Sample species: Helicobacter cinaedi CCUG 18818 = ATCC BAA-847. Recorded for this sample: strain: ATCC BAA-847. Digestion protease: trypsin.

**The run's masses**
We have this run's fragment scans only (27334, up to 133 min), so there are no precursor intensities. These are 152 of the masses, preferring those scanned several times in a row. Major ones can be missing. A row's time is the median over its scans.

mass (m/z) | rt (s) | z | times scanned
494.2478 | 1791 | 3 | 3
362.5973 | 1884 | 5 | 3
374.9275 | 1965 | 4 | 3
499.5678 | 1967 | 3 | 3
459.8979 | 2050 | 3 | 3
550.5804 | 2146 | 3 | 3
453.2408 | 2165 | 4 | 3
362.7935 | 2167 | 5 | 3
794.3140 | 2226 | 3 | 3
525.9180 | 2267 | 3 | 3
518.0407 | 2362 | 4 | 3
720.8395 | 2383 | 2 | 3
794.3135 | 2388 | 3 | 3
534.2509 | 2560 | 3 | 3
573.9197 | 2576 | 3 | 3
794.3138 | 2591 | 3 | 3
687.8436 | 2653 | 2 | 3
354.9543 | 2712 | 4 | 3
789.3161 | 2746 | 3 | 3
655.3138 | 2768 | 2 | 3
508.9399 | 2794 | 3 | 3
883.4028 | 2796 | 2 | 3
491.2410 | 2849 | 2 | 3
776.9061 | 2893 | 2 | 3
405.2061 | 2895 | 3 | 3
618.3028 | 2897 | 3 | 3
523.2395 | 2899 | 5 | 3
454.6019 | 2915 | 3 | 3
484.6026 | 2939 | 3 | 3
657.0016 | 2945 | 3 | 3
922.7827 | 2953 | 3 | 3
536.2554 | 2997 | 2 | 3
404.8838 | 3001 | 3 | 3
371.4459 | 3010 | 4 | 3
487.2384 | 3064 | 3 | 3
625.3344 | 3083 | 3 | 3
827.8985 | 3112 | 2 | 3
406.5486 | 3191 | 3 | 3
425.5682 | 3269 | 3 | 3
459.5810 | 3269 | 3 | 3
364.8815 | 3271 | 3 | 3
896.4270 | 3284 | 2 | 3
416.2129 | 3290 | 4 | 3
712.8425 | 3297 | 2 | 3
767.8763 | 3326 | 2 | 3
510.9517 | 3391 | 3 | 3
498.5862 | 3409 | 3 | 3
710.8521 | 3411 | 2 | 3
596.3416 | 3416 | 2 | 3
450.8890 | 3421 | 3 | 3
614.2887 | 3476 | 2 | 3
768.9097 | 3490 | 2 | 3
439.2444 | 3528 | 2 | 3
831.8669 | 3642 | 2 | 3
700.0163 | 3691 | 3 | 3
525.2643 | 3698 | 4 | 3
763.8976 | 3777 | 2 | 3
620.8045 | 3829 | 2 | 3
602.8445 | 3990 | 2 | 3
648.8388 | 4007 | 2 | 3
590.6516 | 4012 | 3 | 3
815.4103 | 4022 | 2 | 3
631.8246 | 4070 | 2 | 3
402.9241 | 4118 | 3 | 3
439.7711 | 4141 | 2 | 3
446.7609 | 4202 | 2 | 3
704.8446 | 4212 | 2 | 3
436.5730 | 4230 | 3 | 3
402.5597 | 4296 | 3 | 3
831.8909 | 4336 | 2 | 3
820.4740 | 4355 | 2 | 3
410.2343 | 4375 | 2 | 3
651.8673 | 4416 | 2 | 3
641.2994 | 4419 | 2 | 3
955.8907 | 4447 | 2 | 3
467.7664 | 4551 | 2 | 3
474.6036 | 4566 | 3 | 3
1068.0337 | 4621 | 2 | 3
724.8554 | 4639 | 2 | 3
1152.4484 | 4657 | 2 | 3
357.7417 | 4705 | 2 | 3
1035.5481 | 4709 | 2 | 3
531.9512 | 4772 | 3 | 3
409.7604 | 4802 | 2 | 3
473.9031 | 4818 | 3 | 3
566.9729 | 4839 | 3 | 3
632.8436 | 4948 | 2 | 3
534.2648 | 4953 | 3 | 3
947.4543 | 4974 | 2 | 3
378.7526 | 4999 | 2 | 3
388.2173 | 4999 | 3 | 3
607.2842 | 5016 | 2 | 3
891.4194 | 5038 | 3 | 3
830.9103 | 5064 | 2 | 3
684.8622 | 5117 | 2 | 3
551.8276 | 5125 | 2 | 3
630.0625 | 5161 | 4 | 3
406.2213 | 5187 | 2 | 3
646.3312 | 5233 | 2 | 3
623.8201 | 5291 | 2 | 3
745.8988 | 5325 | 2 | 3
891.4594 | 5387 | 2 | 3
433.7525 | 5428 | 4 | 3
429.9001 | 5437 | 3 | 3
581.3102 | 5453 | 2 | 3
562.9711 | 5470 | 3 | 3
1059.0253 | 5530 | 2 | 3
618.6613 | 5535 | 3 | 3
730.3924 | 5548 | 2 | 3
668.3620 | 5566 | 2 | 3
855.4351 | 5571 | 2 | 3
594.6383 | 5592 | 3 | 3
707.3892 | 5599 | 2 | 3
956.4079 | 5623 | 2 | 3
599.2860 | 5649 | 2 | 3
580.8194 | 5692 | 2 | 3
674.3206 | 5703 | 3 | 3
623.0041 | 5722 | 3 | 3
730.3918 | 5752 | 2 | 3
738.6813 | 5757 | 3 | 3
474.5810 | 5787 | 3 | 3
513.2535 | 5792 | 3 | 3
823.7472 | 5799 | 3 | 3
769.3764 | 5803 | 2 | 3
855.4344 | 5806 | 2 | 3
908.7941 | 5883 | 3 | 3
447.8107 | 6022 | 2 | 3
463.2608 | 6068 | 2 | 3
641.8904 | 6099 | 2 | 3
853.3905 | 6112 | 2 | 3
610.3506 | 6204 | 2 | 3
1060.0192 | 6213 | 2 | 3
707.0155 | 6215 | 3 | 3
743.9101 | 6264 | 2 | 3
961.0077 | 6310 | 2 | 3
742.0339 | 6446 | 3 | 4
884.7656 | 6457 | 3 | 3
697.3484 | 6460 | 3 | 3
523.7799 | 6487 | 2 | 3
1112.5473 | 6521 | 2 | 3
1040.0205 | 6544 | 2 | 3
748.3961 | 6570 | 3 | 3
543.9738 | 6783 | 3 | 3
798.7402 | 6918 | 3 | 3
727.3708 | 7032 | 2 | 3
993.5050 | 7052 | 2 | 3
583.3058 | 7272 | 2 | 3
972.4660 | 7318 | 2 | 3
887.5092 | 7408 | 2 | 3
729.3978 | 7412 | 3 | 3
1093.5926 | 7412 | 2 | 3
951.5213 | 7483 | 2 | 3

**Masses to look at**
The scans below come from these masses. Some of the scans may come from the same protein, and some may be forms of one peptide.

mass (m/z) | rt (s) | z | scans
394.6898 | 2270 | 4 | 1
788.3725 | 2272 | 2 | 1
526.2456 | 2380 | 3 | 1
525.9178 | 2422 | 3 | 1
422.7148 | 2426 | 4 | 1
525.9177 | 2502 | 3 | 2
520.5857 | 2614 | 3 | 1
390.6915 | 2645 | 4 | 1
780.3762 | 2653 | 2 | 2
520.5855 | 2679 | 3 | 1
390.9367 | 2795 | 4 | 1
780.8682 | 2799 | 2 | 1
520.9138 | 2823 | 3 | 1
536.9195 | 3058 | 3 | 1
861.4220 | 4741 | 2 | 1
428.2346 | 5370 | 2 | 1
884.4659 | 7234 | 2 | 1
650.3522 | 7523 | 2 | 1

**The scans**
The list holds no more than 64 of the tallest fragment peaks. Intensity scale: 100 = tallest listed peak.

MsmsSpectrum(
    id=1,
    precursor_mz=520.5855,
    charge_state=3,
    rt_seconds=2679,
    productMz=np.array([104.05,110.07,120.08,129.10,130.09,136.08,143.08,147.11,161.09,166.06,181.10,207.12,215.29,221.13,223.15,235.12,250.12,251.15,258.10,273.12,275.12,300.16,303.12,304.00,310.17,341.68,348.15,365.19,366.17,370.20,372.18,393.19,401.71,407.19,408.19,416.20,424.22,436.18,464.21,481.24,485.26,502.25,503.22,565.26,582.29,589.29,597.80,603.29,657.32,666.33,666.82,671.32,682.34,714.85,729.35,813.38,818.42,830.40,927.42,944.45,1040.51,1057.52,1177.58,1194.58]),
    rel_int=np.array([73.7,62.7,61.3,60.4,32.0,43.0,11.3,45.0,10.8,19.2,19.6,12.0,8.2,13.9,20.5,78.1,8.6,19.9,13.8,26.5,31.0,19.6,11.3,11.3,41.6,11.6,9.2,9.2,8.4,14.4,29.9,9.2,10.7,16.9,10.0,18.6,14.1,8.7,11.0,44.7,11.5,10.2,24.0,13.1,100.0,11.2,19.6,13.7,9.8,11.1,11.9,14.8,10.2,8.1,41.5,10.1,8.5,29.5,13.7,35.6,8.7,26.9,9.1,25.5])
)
Best match: MPHHINTFTGNYK (99%)
Source protein: Large ribosomal subunit protein bL32 (rpmF, A0AAI8QH40)
Matched peaks:
104.05 M immonium
110.07 H immonium
120.08 F immonium
129.10 y1-H2O
130.09 y1-NH3
136.08 Y immonium
147.11 y1
207.12 int. PH-CO
223.15 int. HI-CO
235.12 int. PH
251.15 int. HI
273.12 int. TGN
275.12 int. HH
310.17 y2
348.15 b3-H2O
365.19 int. HIN
372.18 int. PHH
407.19 y3-NH3
416.20 b7^2
424.22 y3
436.18 int. TGNY
464.21 y4-NH3
481.24 y4
485.26 int. PHHI
502.25 int. HHIN
503.22 b4
565.26 y5-NH3
582.29 y5
589.29 y10-NH3^2
597.80 y10^2
657.32 y11-H2O^2
666.33 y11^2
714.85 y12^2
729.35 y6
813.38 b7-H2O
830.40 y7
927.42 y8-NH3
944.45 y8
1040.51 y9-NH3
1057.52 y9
1177.58 y10-NH3
1194.58 y10

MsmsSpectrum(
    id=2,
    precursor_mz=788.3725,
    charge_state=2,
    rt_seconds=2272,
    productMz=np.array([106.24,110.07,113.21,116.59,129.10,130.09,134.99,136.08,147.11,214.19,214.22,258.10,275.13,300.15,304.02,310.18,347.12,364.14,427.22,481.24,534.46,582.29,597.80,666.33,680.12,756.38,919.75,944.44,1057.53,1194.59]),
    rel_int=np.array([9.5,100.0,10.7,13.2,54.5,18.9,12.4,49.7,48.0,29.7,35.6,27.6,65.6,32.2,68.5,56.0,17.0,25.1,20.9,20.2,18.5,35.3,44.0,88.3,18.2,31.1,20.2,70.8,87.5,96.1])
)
Relative to scan 1, the neutral mass is about 16.00 Da heavier. Shared peaks include scan 1's y2, y4, y5, y8, y9, y10, y10^2 and y11^2.
Best match: M[Oxidation]PHHINTFTGNYK (99%)
Source protein: Large ribosomal subunit protein bL32 (rpmF, A0AAI8QH40)
Matched peaks:
110.07 H immonium
129.10 y1-H2O
130.09 y1-NH3
136.08 Y immonium
147.11 y1
275.13 int. HH
310.18 y2
364.14 b3-H2O
481.24 y4
582.29 y5
597.80 y10^2
666.33 y11^2
944.44 y8
1057.53 y9
1194.59 y10

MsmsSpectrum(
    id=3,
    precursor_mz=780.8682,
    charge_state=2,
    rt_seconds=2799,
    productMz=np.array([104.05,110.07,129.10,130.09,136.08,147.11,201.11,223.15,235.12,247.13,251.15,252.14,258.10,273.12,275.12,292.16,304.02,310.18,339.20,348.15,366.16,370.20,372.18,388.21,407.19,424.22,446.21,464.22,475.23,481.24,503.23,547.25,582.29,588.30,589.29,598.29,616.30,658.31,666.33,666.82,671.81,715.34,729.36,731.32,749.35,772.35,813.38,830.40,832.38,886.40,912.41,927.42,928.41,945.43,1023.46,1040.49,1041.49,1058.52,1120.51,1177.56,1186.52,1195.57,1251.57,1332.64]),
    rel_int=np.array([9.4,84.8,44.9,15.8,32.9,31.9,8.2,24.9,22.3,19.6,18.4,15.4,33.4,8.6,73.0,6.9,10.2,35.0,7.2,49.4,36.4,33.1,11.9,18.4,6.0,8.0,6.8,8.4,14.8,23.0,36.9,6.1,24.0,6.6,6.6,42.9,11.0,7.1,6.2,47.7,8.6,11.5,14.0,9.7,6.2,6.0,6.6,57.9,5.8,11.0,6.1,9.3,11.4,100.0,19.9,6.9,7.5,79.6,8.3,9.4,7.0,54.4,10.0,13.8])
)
Against scan 1, the neutral mass is about 0.99 Da heavier. Recurring here: that scan's y1, y2, y3, y4, y5, y6 and y7. Moved by the same mass, divided by the ion's charge: scan 1's y8 to 945.43, y9 to 1058.52, y10 to 1195.57, y10^2 to 598.29, y11^2 to 666.82.
Best match: MPHHIN[Deamidated]TFTGNYK (99%)
Source protein: Large ribosomal subunit protein bL32 (rpmF, A0AAI8QH40)
Matched peaks:
104.05 M immonium
110.07 H immonium
129.10 y1-H2O
130.09 y1-NH3
136.08 Y immonium
147.11 y1
201.11 a2
223.15 int. HI-CO
235.12 int. PH
247.13 int. HH-CO
251.15 int. HI
273.12 int. TGN
275.12 int. HH
292.16 y2-H2O
310.18 y2
348.15 b3-H2O
366.16 b3
372.18 int. PHH
388.21 int. HHI
407.19 y3-NH3
424.22 y3
464.22 y4-NH3
481.24 y4
582.29 y5
589.29 y10-H2O^2
598.29 y10^2
616.30 b5
658.31 y11-NH3^2
666.82 y11^2
715.34 y12^2
729.36 y6
731.32 b6
772.35 p-NH3^2
813.38 y7-NH3
830.40 y7
832.38 b7
927.42 y8-H2O
928.41 y8-NH3
945.43 y8
1041.49 y9-NH3
1058.52 y9
1177.56 y10-H2O
1195.57 y10
1251.57 b11
1332.64 y11

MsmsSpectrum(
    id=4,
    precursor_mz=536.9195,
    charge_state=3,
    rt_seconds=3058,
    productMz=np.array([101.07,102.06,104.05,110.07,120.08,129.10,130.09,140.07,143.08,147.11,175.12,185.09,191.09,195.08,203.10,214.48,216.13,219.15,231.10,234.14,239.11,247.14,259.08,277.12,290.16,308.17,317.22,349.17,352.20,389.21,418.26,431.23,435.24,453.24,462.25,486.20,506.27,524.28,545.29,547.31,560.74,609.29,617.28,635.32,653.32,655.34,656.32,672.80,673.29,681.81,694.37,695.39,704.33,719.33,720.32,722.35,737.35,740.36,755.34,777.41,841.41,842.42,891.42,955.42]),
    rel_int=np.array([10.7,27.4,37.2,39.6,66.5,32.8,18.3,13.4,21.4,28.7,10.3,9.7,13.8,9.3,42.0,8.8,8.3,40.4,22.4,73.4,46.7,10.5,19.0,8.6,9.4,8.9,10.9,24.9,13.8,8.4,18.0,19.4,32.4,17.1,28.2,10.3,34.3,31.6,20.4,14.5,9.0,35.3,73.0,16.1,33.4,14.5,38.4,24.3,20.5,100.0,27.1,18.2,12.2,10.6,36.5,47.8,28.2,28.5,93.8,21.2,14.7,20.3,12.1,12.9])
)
Best match: VFEIRDEC[Carbamidomethyl]EAQGR (98%)
Source protein: Epoxyqueuosine reductase QueH (queH, A0AAI8MPK5)
Matched peaks:
101.07 Q immonium
102.06 E immonium
120.08 F immonium
175.12 y1
219.15 a2
247.14 b2
431.23 y4
560.74 y9^2
617.28 y10^2
672.80 y11-H2O^2
673.29 y11-NH3^2
681.81 y11^2
755.34 y12^2
Probable second peptide in the scan: HTITAESMQM[Oxidation]LDSK/3 at m/z 536.58, with y1 147.11, y2 234.14, b2 239.11, y3 349.17, b3 352.20, b4 453.24, y4 462.25, b5 524.28, y5 609.29, b6 653.32, y6 737.35, b7 740.36, y8 955.42

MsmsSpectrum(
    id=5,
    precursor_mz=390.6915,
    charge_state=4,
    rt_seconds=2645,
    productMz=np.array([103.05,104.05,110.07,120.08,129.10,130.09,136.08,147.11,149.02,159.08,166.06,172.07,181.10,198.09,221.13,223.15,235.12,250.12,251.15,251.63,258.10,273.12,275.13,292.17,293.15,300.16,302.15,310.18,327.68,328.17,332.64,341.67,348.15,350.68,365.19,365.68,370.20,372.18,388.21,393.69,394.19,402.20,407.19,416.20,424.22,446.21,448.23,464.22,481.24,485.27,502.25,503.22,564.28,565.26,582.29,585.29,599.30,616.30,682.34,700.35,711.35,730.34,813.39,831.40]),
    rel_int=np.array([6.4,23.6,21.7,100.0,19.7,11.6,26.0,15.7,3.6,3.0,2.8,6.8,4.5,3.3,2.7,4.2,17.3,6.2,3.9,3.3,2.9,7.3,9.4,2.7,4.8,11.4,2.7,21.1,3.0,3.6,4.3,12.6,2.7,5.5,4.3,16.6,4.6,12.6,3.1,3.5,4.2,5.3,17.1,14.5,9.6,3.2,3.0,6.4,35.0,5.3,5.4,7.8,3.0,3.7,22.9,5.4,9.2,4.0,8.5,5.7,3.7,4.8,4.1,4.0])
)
The same neutral mass as scan 1, at another charge. Shared peaks include that scan's b4, b7^2, y1, y2, y3, y4 and y5.
Best match: MPHHINTFTGNYK (99%)
Source protein: Large ribosomal subunit protein bL32 (rpmF, A0AAI8QH40)
Matched peaks:
104.05 M immonium
110.07 H immonium
120.08 F immonium
129.10 y1-H2O
130.09 y1-NH3
136.08 Y immonium
147.11 y1
159.08 int. TG
172.07 int. GN
235.12 int. PH
273.12 int. TGN
275.13 int. HH
292.17 y2-H2O
293.15 y2-NH3
310.18 y2
348.15 b3-H2O
365.19 int. HIN
365.68 b6^2
372.18 int. PHH
388.21 int. HHI
407.19 y3-NH3
416.20 b7^2
424.22 y3
464.22 y4-NH3
481.24 y4
503.22 b4
564.28 y5-H2O
565.26 y5-NH3
582.29 y5
599.30 int. PHHIN
616.30 b5
700.35 int. PHHINT
711.35 y6-H2O
730.34 b6
813.39 b7-H2O

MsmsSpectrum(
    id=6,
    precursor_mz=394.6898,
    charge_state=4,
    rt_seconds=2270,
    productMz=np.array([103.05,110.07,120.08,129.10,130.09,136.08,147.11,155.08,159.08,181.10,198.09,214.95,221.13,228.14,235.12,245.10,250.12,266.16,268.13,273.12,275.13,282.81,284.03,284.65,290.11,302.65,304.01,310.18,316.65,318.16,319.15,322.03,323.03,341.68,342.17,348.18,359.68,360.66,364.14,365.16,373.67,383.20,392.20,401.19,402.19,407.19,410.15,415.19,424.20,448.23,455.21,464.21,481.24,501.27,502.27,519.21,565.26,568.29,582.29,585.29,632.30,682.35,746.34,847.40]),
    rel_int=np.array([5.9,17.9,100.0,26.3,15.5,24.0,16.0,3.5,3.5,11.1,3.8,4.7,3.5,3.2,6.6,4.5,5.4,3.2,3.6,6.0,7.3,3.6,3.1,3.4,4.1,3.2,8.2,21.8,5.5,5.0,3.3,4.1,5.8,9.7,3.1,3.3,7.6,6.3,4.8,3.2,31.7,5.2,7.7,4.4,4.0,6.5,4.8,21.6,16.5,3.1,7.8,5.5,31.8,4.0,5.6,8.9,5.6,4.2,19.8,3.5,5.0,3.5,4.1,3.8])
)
Same neutral mass as scan 2, in a different charge state and at about the same time. Recurring here: scan 2's y1, y2, y4 and y5.
Best match: M[Oxidation]PHHINTFTGNYK (99%)
Source protein: Large ribosomal subunit protein bL32 (rpmF, A0AAI8QH40)
Matched peaks:
110.07 H immonium
120.08 F immonium
129.10 y1-H2O
130.09 y1-NH3
136.08 Y immonium
147.11 y1
159.08 int. TG
181.10 b2-CH4SO
228.14 int. IN
235.12 int. PH
245.10 b2
273.12 int. TGN
275.13 int. HH
310.18 y2
316.65 b5^2
318.16 b3-CH4SO
364.14 b3-H2O
365.16 b6-NH3^2
373.67 b6^2
407.19 y3-NH3
415.19 b7-H2O^2
424.20 b7^2
455.21 b4-CH4SO
464.21 y4-NH3
481.24 y4
519.21 b4
565.26 y5-NH3
582.29 y5
632.30 b5
682.35 b6-CH4SO
746.34 b6
847.40 b7

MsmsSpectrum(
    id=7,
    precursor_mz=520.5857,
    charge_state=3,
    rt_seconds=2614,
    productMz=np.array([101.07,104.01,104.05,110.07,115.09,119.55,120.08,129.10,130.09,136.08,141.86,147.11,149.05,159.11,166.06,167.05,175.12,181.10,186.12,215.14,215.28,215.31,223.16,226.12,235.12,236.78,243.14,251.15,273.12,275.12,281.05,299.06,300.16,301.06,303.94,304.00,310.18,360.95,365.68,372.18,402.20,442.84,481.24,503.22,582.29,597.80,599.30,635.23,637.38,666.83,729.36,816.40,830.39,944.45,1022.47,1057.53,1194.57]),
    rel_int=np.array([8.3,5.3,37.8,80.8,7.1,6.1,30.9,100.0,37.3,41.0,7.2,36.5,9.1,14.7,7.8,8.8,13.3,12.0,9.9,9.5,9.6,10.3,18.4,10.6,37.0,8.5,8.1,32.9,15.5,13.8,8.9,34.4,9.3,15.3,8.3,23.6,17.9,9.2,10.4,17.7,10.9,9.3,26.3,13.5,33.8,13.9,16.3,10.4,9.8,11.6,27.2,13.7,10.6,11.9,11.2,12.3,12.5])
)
Same precursor as scan 1. Shared peaks include scan 1's y1, y2, y4, y5, y6, y8, y9 and y10^2.
Best match: MPHHINTFTGNYK (99%)
Source protein: Large ribosomal subunit protein bL32 (rpmF, A0AAI8QH40)
Matched peaks:
104.05 M immonium
110.07 H immonium
120.08 F immonium
129.10 y1-H2O
130.09 y1-NH3
136.08 Y immonium
147.11 y1
223.16 int. HI-CO
235.12 int. PH
251.15 int. HI
273.12 int. TGN
275.12 int. HH
310.18 y2
365.68 b6^2
372.18 int. PHH
481.24 y4
503.22 b4
582.29 y5
597.80 y10^2
729.36 y6
944.45 y8
1057.53 y9

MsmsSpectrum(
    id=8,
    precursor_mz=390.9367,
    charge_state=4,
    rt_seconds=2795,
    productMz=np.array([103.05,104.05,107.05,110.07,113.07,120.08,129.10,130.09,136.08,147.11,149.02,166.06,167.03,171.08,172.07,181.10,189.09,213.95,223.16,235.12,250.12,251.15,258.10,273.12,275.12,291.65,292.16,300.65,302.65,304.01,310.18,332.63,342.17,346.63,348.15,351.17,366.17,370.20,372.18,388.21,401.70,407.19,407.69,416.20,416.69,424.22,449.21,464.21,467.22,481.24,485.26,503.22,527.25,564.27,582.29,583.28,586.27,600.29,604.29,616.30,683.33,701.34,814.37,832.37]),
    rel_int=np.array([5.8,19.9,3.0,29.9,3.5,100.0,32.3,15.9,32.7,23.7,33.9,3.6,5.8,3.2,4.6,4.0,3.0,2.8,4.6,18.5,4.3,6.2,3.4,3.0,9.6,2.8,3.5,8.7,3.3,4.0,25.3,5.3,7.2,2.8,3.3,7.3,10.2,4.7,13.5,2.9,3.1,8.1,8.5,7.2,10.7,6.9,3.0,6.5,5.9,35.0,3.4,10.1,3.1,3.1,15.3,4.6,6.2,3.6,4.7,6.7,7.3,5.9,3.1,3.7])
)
The same neutral mass as scan 3, in a different charge state and at about the same time. The peaks in common include scan 3's b5, b7, y1, y2, y3, y4 and y5.
Best match: MPHHIN[Deamidated]TFTGNYK (98%)
Source protein: Large ribosomal subunit protein bL32 (rpmF, A0AAI8QH40)
Matched peaks:
104.05 M immonium
110.07 H immonium
120.08 F immonium
129.10 y1-H2O
130.09 y1-NH3
136.08 Y immonium
147.11 y1
172.07 int. GN
223.16 int. HI-CO
235.12 int. PH
251.15 int. HI
273.12 int. TGN
275.12 int. HH
291.65 y5^2
292.16 y2-H2O
310.18 y2
348.15 b3-H2O
366.17 b6^2
372.18 int. PHH
388.21 int. HHI
407.19 y3-NH3
407.69 b7-H2O^2
416.69 b7^2
424.22 y3
464.21 y4-NH3
467.22 int. HIN[Deamidated]T
481.24 y4
485.26 int. PHHI
503.22 b4
564.27 y5-H2O
582.29 y5
600.29 int. PHHIN[Deamidated]
616.30 b5
701.34 int. PHHIN[Deamidated]T
814.37 b7-H2O
832.37 b7

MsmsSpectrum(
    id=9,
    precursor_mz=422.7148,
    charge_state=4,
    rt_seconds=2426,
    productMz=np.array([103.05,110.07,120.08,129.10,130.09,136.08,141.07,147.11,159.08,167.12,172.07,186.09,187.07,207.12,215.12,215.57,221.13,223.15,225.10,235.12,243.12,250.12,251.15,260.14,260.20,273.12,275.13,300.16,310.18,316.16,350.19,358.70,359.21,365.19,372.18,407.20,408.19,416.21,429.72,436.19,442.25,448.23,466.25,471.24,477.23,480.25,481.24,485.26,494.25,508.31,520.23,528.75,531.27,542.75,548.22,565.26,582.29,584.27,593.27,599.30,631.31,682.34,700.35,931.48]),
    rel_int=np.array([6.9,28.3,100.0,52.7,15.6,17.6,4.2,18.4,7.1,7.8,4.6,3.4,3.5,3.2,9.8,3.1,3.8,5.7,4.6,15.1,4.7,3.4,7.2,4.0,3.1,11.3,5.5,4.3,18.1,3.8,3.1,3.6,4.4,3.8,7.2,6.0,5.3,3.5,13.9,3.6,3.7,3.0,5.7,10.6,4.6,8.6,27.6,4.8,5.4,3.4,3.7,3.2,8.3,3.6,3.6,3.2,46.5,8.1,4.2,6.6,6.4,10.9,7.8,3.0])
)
Against scan 5, the neutral mass is about 128.09 Da heavier. Shared peaks include scan 5's y1, y2, y4 and y5. Shifted by that mass, divided by the ion's charge: that scan's b4 to 631.31 (b5 here), b6^2 to 429.72 (b7^2 here), b7^2 to 480.25 (b8^2 here).
Best match: KMPHHINTFTGNYK (99%)
Source protein: Large ribosomal subunit protein bL32 (rpmF, A0AAI8QH40)
Matched peaks:
110.07 H immonium
120.08 F immonium
129.10 y1-H2O
130.09 y1-NH3
136.08 Y immonium
141.07 int. TG-H2O
147.11 y1
159.08 int. TG
172.07 int. GN
207.12 int. PH-CO
223.15 int. HI-CO
235.12 int. PH
243.12 b2-NH3
251.15 int. HI
260.14 b2
273.12 int. TGN
275.13 int. HH
310.18 y2
316.16 b5^2
365.19 int. HIN
372.18 int. PHH
407.20 y3-NH3
429.72 b7^2
436.19 int. TGNY
471.24 b8-H2O^2
477.23 b4-NH3
480.25 b8^2
481.24 y4
485.26 int. PHHI
494.25 b4
565.26 y5-NH3
582.29 y5
599.30 int. PHHIN
631.31 b5
700.35 int. PHHINT

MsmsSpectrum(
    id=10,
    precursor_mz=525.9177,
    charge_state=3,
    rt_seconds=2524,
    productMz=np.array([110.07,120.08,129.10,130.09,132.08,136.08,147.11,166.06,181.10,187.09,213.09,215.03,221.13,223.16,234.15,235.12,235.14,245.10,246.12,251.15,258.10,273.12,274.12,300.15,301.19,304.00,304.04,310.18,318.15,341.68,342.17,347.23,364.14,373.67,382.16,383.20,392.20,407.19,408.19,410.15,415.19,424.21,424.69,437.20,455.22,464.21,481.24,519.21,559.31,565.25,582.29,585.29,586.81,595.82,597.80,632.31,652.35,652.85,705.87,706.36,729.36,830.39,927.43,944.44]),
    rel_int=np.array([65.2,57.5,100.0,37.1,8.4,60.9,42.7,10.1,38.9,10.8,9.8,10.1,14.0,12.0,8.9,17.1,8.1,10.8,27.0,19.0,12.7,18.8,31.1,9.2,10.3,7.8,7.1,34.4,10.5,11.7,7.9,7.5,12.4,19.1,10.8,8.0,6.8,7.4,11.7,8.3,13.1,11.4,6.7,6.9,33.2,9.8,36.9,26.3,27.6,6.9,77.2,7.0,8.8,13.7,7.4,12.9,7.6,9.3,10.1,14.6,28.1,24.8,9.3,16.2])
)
Same neutral mass as scan 2, in a different charge state, but 4 min later. The peaks in common include scan 2's y1, y2, y4, y5, y8 and y10^2.
Best match: M[Oxidation]PHHINTFTGNYK (99%)
Source protein: Large ribosomal subunit protein bL32 (rpmF, A0AAI8QH40)
Matched peaks:
110.07 H immonium
120.08 F immonium
129.10 y1-H2O
130.09 y1-NH3
136.08 Y immonium
147.11 y1
181.10 b2-CH4SO
223.16 int. HI-CO
235.12 int. PH
245.10 b2
251.15 int. HI
273.12 int. TGN
310.18 y2
318.15 b3-CH4SO
364.14 b3-H2O
373.67 b6^2
382.16 b3
407.19 y3-NH3
415.19 b7-H2O^2
424.21 y3
455.22 b4-CH4SO
464.21 y4-NH3
481.24 y4
519.21 b4
565.25 y5-NH3
582.29 y5
597.80 y10^2
729.36 y6
830.39 y7
927.43 y8-NH3
944.44 y8

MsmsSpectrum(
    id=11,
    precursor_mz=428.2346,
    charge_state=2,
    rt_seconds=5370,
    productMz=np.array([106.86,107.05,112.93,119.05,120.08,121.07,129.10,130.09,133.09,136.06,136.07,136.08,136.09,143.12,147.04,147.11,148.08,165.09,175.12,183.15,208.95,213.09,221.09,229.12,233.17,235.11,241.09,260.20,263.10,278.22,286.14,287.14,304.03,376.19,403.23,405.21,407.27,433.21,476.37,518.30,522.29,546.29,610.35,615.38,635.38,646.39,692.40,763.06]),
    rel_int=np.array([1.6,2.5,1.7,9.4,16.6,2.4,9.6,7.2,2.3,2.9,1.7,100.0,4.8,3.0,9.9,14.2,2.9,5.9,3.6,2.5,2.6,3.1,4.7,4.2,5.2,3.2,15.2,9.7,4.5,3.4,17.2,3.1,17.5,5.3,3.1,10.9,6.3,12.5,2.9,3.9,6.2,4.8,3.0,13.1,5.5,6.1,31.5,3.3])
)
Best match: YGLDFIK (99%)
Source protein: Epoxyqueuosine reductase QueH (queH, A0AAI8MPK5)
Matched peaks:
120.08 F immonium
129.10 y1-H2O
130.09 y1-NH3
136.08 Y immonium
147.11 y1
221.09 b2
229.12 int. LD
235.11 int. DF-CO
260.20 y2
263.10 int. DF
286.14 int. GLD
376.19 int. LDF
407.27 y3
433.21 int. GLDF
522.29 y4
635.38 y5
692.40 y6

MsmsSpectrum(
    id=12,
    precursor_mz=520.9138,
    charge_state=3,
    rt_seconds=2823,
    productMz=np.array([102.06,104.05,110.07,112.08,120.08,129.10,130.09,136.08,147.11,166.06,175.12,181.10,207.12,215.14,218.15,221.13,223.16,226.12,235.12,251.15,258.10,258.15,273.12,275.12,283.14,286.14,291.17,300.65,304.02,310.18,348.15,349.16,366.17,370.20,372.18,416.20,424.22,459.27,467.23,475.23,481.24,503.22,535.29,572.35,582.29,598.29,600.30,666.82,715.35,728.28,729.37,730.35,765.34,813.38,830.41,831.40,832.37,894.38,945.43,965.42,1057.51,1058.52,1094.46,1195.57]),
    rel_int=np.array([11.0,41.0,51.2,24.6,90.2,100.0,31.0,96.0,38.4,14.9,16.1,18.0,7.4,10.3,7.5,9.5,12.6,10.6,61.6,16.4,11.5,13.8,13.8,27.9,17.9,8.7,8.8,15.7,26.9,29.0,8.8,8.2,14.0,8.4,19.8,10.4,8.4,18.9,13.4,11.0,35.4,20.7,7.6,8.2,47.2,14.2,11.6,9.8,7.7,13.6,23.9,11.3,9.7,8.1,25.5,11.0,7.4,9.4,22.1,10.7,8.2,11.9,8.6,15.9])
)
The same neutral mass as scan 8, in a different charge state and at about the same time. Recurring here: scan 8's b4, b6^2, b7, y1, y2, y3, y4 and y5.
Best match: MPHHIN[Deamidated]TFTGNYK (98%)
Source protein: Large ribosomal subunit protein bL32 (rpmF, A0AAI8QH40)
Matched peaks:
104.05 M immonium
110.07 H immonium
120.08 F immonium
129.10 y1-H2O
130.09 y1-NH3
136.08 Y immonium
147.11 y1
207.12 int. PH-CO
223.16 int. HI-CO
235.12 int. PH
251.15 int. HI
273.12 int. TGN
275.12 int. HH
310.18 y2
348.15 b3-H2O
366.17 b6^2
372.18 int. PHH
424.22 y3
467.23 int. HIN[Deamidated]T
481.24 y4
503.22 b4
582.29 y5
598.29 y10^2
666.82 y11^2
715.35 y12^2
729.37 y6
813.38 y7-NH3
830.41 y7
832.37 b7
945.43 y8
1058.52 y9
1195.57 y10

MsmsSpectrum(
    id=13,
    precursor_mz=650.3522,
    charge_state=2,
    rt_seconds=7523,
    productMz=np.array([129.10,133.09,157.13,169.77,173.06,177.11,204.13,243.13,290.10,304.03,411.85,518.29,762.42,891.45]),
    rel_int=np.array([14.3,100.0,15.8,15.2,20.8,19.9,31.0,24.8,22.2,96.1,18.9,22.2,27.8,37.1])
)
Best match: [Gln->pyro-Glu]-QIALELMSNIGK (90%)
Source protein: Epoxyqueuosine reductase QueH (queH, A0AAI8MPK5)
Matched peaks:
129.10 y1-H2O
204.13 y2
518.29 y5
762.42 y7
891.45 y8

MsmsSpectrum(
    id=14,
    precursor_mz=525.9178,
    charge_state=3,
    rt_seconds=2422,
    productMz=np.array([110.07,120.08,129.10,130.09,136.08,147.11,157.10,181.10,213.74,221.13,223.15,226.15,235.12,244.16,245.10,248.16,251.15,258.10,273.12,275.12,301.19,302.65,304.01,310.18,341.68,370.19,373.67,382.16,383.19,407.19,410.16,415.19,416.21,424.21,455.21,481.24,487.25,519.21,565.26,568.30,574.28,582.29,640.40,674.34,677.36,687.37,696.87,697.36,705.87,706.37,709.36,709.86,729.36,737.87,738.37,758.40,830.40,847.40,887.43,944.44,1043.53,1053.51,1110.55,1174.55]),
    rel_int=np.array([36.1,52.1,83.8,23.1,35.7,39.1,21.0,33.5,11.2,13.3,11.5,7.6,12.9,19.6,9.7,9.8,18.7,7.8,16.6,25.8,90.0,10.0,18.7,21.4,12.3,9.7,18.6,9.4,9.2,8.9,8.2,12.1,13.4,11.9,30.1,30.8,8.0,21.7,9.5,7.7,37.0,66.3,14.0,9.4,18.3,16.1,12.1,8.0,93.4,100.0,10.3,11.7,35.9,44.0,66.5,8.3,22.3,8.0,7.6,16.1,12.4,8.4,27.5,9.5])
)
Same precursor as scan 10, but 2 min earlier. The peaks in common include that scan's y1, y2, y3, y4, y5, y6, y7 and y8.
Best match: M[Oxidation]PHHINTFTGNYK (99%)
Source protein: Large ribosomal subunit protein bL32 (rpmF, A0AAI8QH40)
Matched peaks:
110.07 H immonium
120.08 F immonium
129.10 y1-H2O
130.09 y1-NH3
136.08 Y immonium
147.11 y1
181.10 b2-CH4SO
245.10 b2
273.12 int. TGN
310.18 y2
373.67 b6^2
382.16 b3
407.19 y3-NH3
415.19 b7-H2O^2
424.21 y3
455.21 b4-CH4SO
481.24 y4
519.21 b4
565.26 y5-NH3
568.30 b5-CH4SO
582.29 y5
729.36 y6
830.40 y7
847.40 b7
944.44 y8

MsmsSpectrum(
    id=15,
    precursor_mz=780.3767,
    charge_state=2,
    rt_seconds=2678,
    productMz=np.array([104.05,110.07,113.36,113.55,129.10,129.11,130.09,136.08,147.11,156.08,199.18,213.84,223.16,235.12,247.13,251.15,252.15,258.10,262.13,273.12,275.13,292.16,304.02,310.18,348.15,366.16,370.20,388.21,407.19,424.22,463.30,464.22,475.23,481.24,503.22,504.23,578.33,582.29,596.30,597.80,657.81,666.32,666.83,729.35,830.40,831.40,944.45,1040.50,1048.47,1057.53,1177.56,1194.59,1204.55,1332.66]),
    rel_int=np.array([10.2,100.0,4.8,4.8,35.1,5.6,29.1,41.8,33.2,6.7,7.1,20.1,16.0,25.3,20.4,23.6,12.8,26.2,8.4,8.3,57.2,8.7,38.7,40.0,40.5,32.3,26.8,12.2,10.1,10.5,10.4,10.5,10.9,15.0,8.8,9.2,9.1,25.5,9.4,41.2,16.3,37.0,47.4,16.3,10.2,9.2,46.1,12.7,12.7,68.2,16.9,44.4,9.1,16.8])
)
The same neutral mass as scan 5, in a different charge state. The peaks in common include that scan's b4, y1, y2, y3, y4 and y5.
Best match: MPHHINTFTGNYK (99%)
Source protein: Large ribosomal subunit protein bL32 (rpmF, A0AAI8QH40)
Matched peaks:
104.05 M immonium
110.07 H immonium
129.10 y1-H2O
130.09 y1-NH3
136.08 Y immonium
147.11 y1
223.16 int. HI-CO
235.12 int. PH
247.13 int. HH-CO
251.15 int. HI
273.12 int. TGN
275.13 int. HH
292.16 y2-H2O
310.18 y2
348.15 b3-H2O
366.16 b3
388.21 int. HHI
407.19 y3-NH3
424.22 y3
475.23 a4
481.24 y4
503.22 b4
582.29 y5
597.80 y10^2
657.81 y11-NH3^2
666.32 y11^2
729.35 y6
830.40 y7
831.40 b7
944.45 y8
1040.50 y9-NH3
1057.53 y9
1177.56 y10-NH3
1194.59 y10

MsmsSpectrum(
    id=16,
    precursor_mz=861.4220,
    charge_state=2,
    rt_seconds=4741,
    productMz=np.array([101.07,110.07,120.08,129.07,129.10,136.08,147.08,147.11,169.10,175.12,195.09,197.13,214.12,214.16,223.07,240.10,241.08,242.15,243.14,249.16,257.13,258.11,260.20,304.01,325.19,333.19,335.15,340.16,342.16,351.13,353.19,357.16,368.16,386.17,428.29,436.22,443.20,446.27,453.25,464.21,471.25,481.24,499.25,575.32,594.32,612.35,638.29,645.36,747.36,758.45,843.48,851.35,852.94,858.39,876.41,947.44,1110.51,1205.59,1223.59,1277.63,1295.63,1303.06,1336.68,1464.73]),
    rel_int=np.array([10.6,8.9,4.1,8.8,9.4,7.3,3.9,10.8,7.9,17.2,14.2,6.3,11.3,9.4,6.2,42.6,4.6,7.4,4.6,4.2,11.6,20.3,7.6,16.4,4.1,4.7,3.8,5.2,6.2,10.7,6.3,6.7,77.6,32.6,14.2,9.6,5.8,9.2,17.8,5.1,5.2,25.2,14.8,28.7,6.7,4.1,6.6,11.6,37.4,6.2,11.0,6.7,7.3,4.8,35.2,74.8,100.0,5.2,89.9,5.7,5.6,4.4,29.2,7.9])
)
Best match: EQQILYAEGDEIASR (99%)
Source protein: Epoxyqueuosine reductase QueH (queH, A0AAI8MPK5)
Matched peaks:
101.07 Q immonium
136.08 Y immonium
175.12 y1
214.16 int. QI-CO
240.10 b2-H2O
241.08 b2-NH3
242.15 int. QI
243.14 int. EI
257.13 int. QQ
258.11 b2
333.19 y3
368.16 b3-H2O
386.17 b3
446.27 y4
481.24 b4-H2O
499.25 b4
575.32 y5
594.32 b5-H2O
747.36 y7
858.39 y8-H2O
876.41 y8
947.44 y9
1110.51 y10
1205.59 y11-H2O
1223.59 y11
1336.68 y12
1464.73 y13

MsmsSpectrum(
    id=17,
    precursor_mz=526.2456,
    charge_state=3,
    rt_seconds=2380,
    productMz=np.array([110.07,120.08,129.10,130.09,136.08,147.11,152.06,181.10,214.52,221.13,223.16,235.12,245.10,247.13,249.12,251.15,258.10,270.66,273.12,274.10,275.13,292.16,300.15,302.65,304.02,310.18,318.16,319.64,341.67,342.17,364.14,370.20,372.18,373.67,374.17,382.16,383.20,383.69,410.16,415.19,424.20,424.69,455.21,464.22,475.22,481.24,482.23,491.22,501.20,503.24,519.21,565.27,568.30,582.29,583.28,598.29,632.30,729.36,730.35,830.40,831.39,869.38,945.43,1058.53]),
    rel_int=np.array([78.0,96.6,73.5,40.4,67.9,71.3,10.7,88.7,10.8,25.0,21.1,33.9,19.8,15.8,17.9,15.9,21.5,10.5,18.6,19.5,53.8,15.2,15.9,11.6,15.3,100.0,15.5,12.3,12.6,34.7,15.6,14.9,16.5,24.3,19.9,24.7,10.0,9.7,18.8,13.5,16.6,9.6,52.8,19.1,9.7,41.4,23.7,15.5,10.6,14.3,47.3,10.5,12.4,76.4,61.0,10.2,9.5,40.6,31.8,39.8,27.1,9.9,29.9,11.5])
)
Relative to scan 14, the neutral mass is about 0.98 Da heavier. Shared peaks include that scan's b3, b4, y1, y2, y4, y5, y6 and y7. Moved by the same mass, divided by the ion's charge: scan 14's b6^2 to 374.17, y8 to 945.43.
Best match: M[Oxidation]PHHIN[Deamidated]TFTGNYK (55%) or M[Oxidation]PHHINTFTGN[Deamidated]YK (40%)
Source protein: Large ribosomal subunit protein bL32 (rpmF, A0AAI8QH40)
Matched peaks, assuming the first:
110.07 H immonium
120.08 F immonium
129.10 y1-H2O
130.09 y1-NH3
136.08 Y immonium
147.11 y1
181.10 b2-CH4SO
221.13 int. TF-CO
223.16 int. HI-CO
235.12 int. PH
245.10 b2
247.13 int. HH-CO
249.12 int. TF
251.15 int. HI
273.12 int. TGN
275.13 int. HH
292.16 y2-H2O
310.18 y2
318.16 b3-CH4SO
364.14 b3-H2O
372.18 int. PHH
374.17 b6^2
382.16 b3
424.69 b7^2
455.21 b4-CH4SO
464.22 y4-NH3
481.24 y4
491.22 a4
501.20 b4-H2O
503.24 int. HHIN[Deamidated]
519.21 b4
565.27 y5-NH3
568.30 b5-CH4SO
582.29 y5
598.29 y10^2
632.30 b5
729.36 y6
830.40 y7
945.43 y8
1058.53 y9

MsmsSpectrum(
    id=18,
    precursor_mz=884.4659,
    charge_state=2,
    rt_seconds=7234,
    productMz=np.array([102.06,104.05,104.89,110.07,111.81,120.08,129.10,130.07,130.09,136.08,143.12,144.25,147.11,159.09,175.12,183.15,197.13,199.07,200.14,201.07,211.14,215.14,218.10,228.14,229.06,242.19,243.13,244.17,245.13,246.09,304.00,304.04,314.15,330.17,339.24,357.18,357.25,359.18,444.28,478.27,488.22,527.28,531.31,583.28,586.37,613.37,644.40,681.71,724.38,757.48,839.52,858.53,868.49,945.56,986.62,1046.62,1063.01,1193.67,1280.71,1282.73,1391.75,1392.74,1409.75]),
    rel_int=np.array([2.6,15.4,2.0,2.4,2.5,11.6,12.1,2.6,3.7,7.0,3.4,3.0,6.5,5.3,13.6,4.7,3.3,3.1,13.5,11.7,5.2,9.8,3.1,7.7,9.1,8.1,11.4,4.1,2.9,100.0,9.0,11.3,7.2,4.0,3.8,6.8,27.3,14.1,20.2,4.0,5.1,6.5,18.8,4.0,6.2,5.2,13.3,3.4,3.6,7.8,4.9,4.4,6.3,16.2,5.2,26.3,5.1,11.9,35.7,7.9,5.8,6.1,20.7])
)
Best match: MNIESFTSTLLSSPLK (99%)
Source protein: Epoxyqueuosine reductase QueH (queH, A0AAI8MPK5)
Matched peaks:
102.06 E immonium
104.05 M immonium
120.08 F immonium
129.10 y1-H2O
130.09 y1-NH3
147.11 y1
183.15 int. PL-CO
197.13 int. TL-H2O
200.14 int. NI-CO
211.14 int. PL
215.14 int. TL
218.10 a2
228.14 int. NI
229.06 b2-NH3
242.19 y2-H2O
243.13 int. IE
246.09 b2
330.17 int. IES
339.24 y3-H2O
357.18 int. NIE
357.25 y3
359.18 b3
444.28 y4
488.22 b4
531.31 y5
644.40 y6
757.48 y7
858.53 y8
945.56 y9
1046.62 y10
1193.67 y11
1280.71 y12
1391.75 y13-H2O
1392.74 y13-NH3
1409.75 y13

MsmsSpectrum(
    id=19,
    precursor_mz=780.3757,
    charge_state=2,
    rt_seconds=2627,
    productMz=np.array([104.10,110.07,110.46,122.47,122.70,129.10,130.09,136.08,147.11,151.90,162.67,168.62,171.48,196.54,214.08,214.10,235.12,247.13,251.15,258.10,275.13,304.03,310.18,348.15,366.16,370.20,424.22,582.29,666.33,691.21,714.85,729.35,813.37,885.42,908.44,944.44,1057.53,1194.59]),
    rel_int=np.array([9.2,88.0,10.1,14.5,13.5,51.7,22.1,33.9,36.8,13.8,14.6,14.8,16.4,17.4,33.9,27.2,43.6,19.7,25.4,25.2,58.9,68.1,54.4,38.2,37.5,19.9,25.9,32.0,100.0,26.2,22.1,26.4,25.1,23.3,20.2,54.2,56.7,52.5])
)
The same neutral mass as scan 5, in a different charge state and at about the same time. Shared peaks include that scan's y1, y2, y3 and y5.
Best match: MPHHINTFTGNYK (99%)
Source protein: Large ribosomal subunit protein bL32 (rpmF, A0AAI8QH40)
Matched peaks:
110.07 H immonium
129.10 y1-H2O
130.09 y1-NH3
136.08 Y immonium
147.11 y1
235.12 int. PH
247.13 int. HH-CO
251.15 int. HI
275.13 int. HH
310.18 y2
348.15 b3-H2O
366.16 b3
424.22 y3
582.29 y5
666.33 y11^2
714.85 y12^2
729.35 y6
813.37 b7-H2O
944.44 y8
1057.53 y9
1194.59 y10

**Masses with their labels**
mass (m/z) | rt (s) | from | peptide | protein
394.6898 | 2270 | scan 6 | M[Oxidation]PHHINTFTGNYK | rpmF
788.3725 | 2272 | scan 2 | M[Oxidation]PHHINTFTGNYK | rpmF
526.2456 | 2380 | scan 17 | M[Oxidation]PHHIN[Deamidated]TFTGNYK (site uncertain) | rpmF
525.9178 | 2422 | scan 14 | M[Oxidation]PHHINTFTGNYK | rpmF
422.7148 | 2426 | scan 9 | KMPHHINTFTGNYK | rpmF
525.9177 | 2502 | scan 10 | M[Oxidation]PHHINTFTGNYK | rpmF
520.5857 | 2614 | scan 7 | MPHHINTFTGNYK | rpmF
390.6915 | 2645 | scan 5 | MPHHINTFTGNYK | rpmF
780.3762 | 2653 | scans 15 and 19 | MPHHINTFTGNYK | rpmF
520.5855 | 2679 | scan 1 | MPHHINTFTGNYK | rpmF
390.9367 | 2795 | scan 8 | MPHHIN[Deamidated]TFTGNYK | rpmF
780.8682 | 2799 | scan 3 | MPHHIN[Deamidated]TFTGNYK | rpmF
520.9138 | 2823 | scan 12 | MPHHIN[Deamidated]TFTGNYK | rpmF
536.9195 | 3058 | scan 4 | VFEIRDEC[Carbamidomethyl]EAQGR | queH
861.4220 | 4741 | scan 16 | EQQILYAEGDEIASR | queH
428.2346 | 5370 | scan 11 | YGLDFIK | queH
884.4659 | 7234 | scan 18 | MNIESFTSTLLSSPLK | queH
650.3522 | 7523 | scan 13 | [Gln->pyro-Glu]-QIALELMSNIGK | queH

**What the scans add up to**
- Scans 1, 2, 3, 5, 6, 7, 8, 9, 10, 12, 14, 15, 17 and 19: 2 peptides of Large ribosomal subunit protein bL32 (rpmF, A0AAI8QH40). These scans cover residues 36-49 of its 49 residues.
- Scans 4, 11, 13, 16 and 18: 5 peptides of Epoxyqueuosine reductase QueH (queH, A0AAI8MPK5). These scans cover residues 111-148, 190-201 and 214-226 of its 376 residues.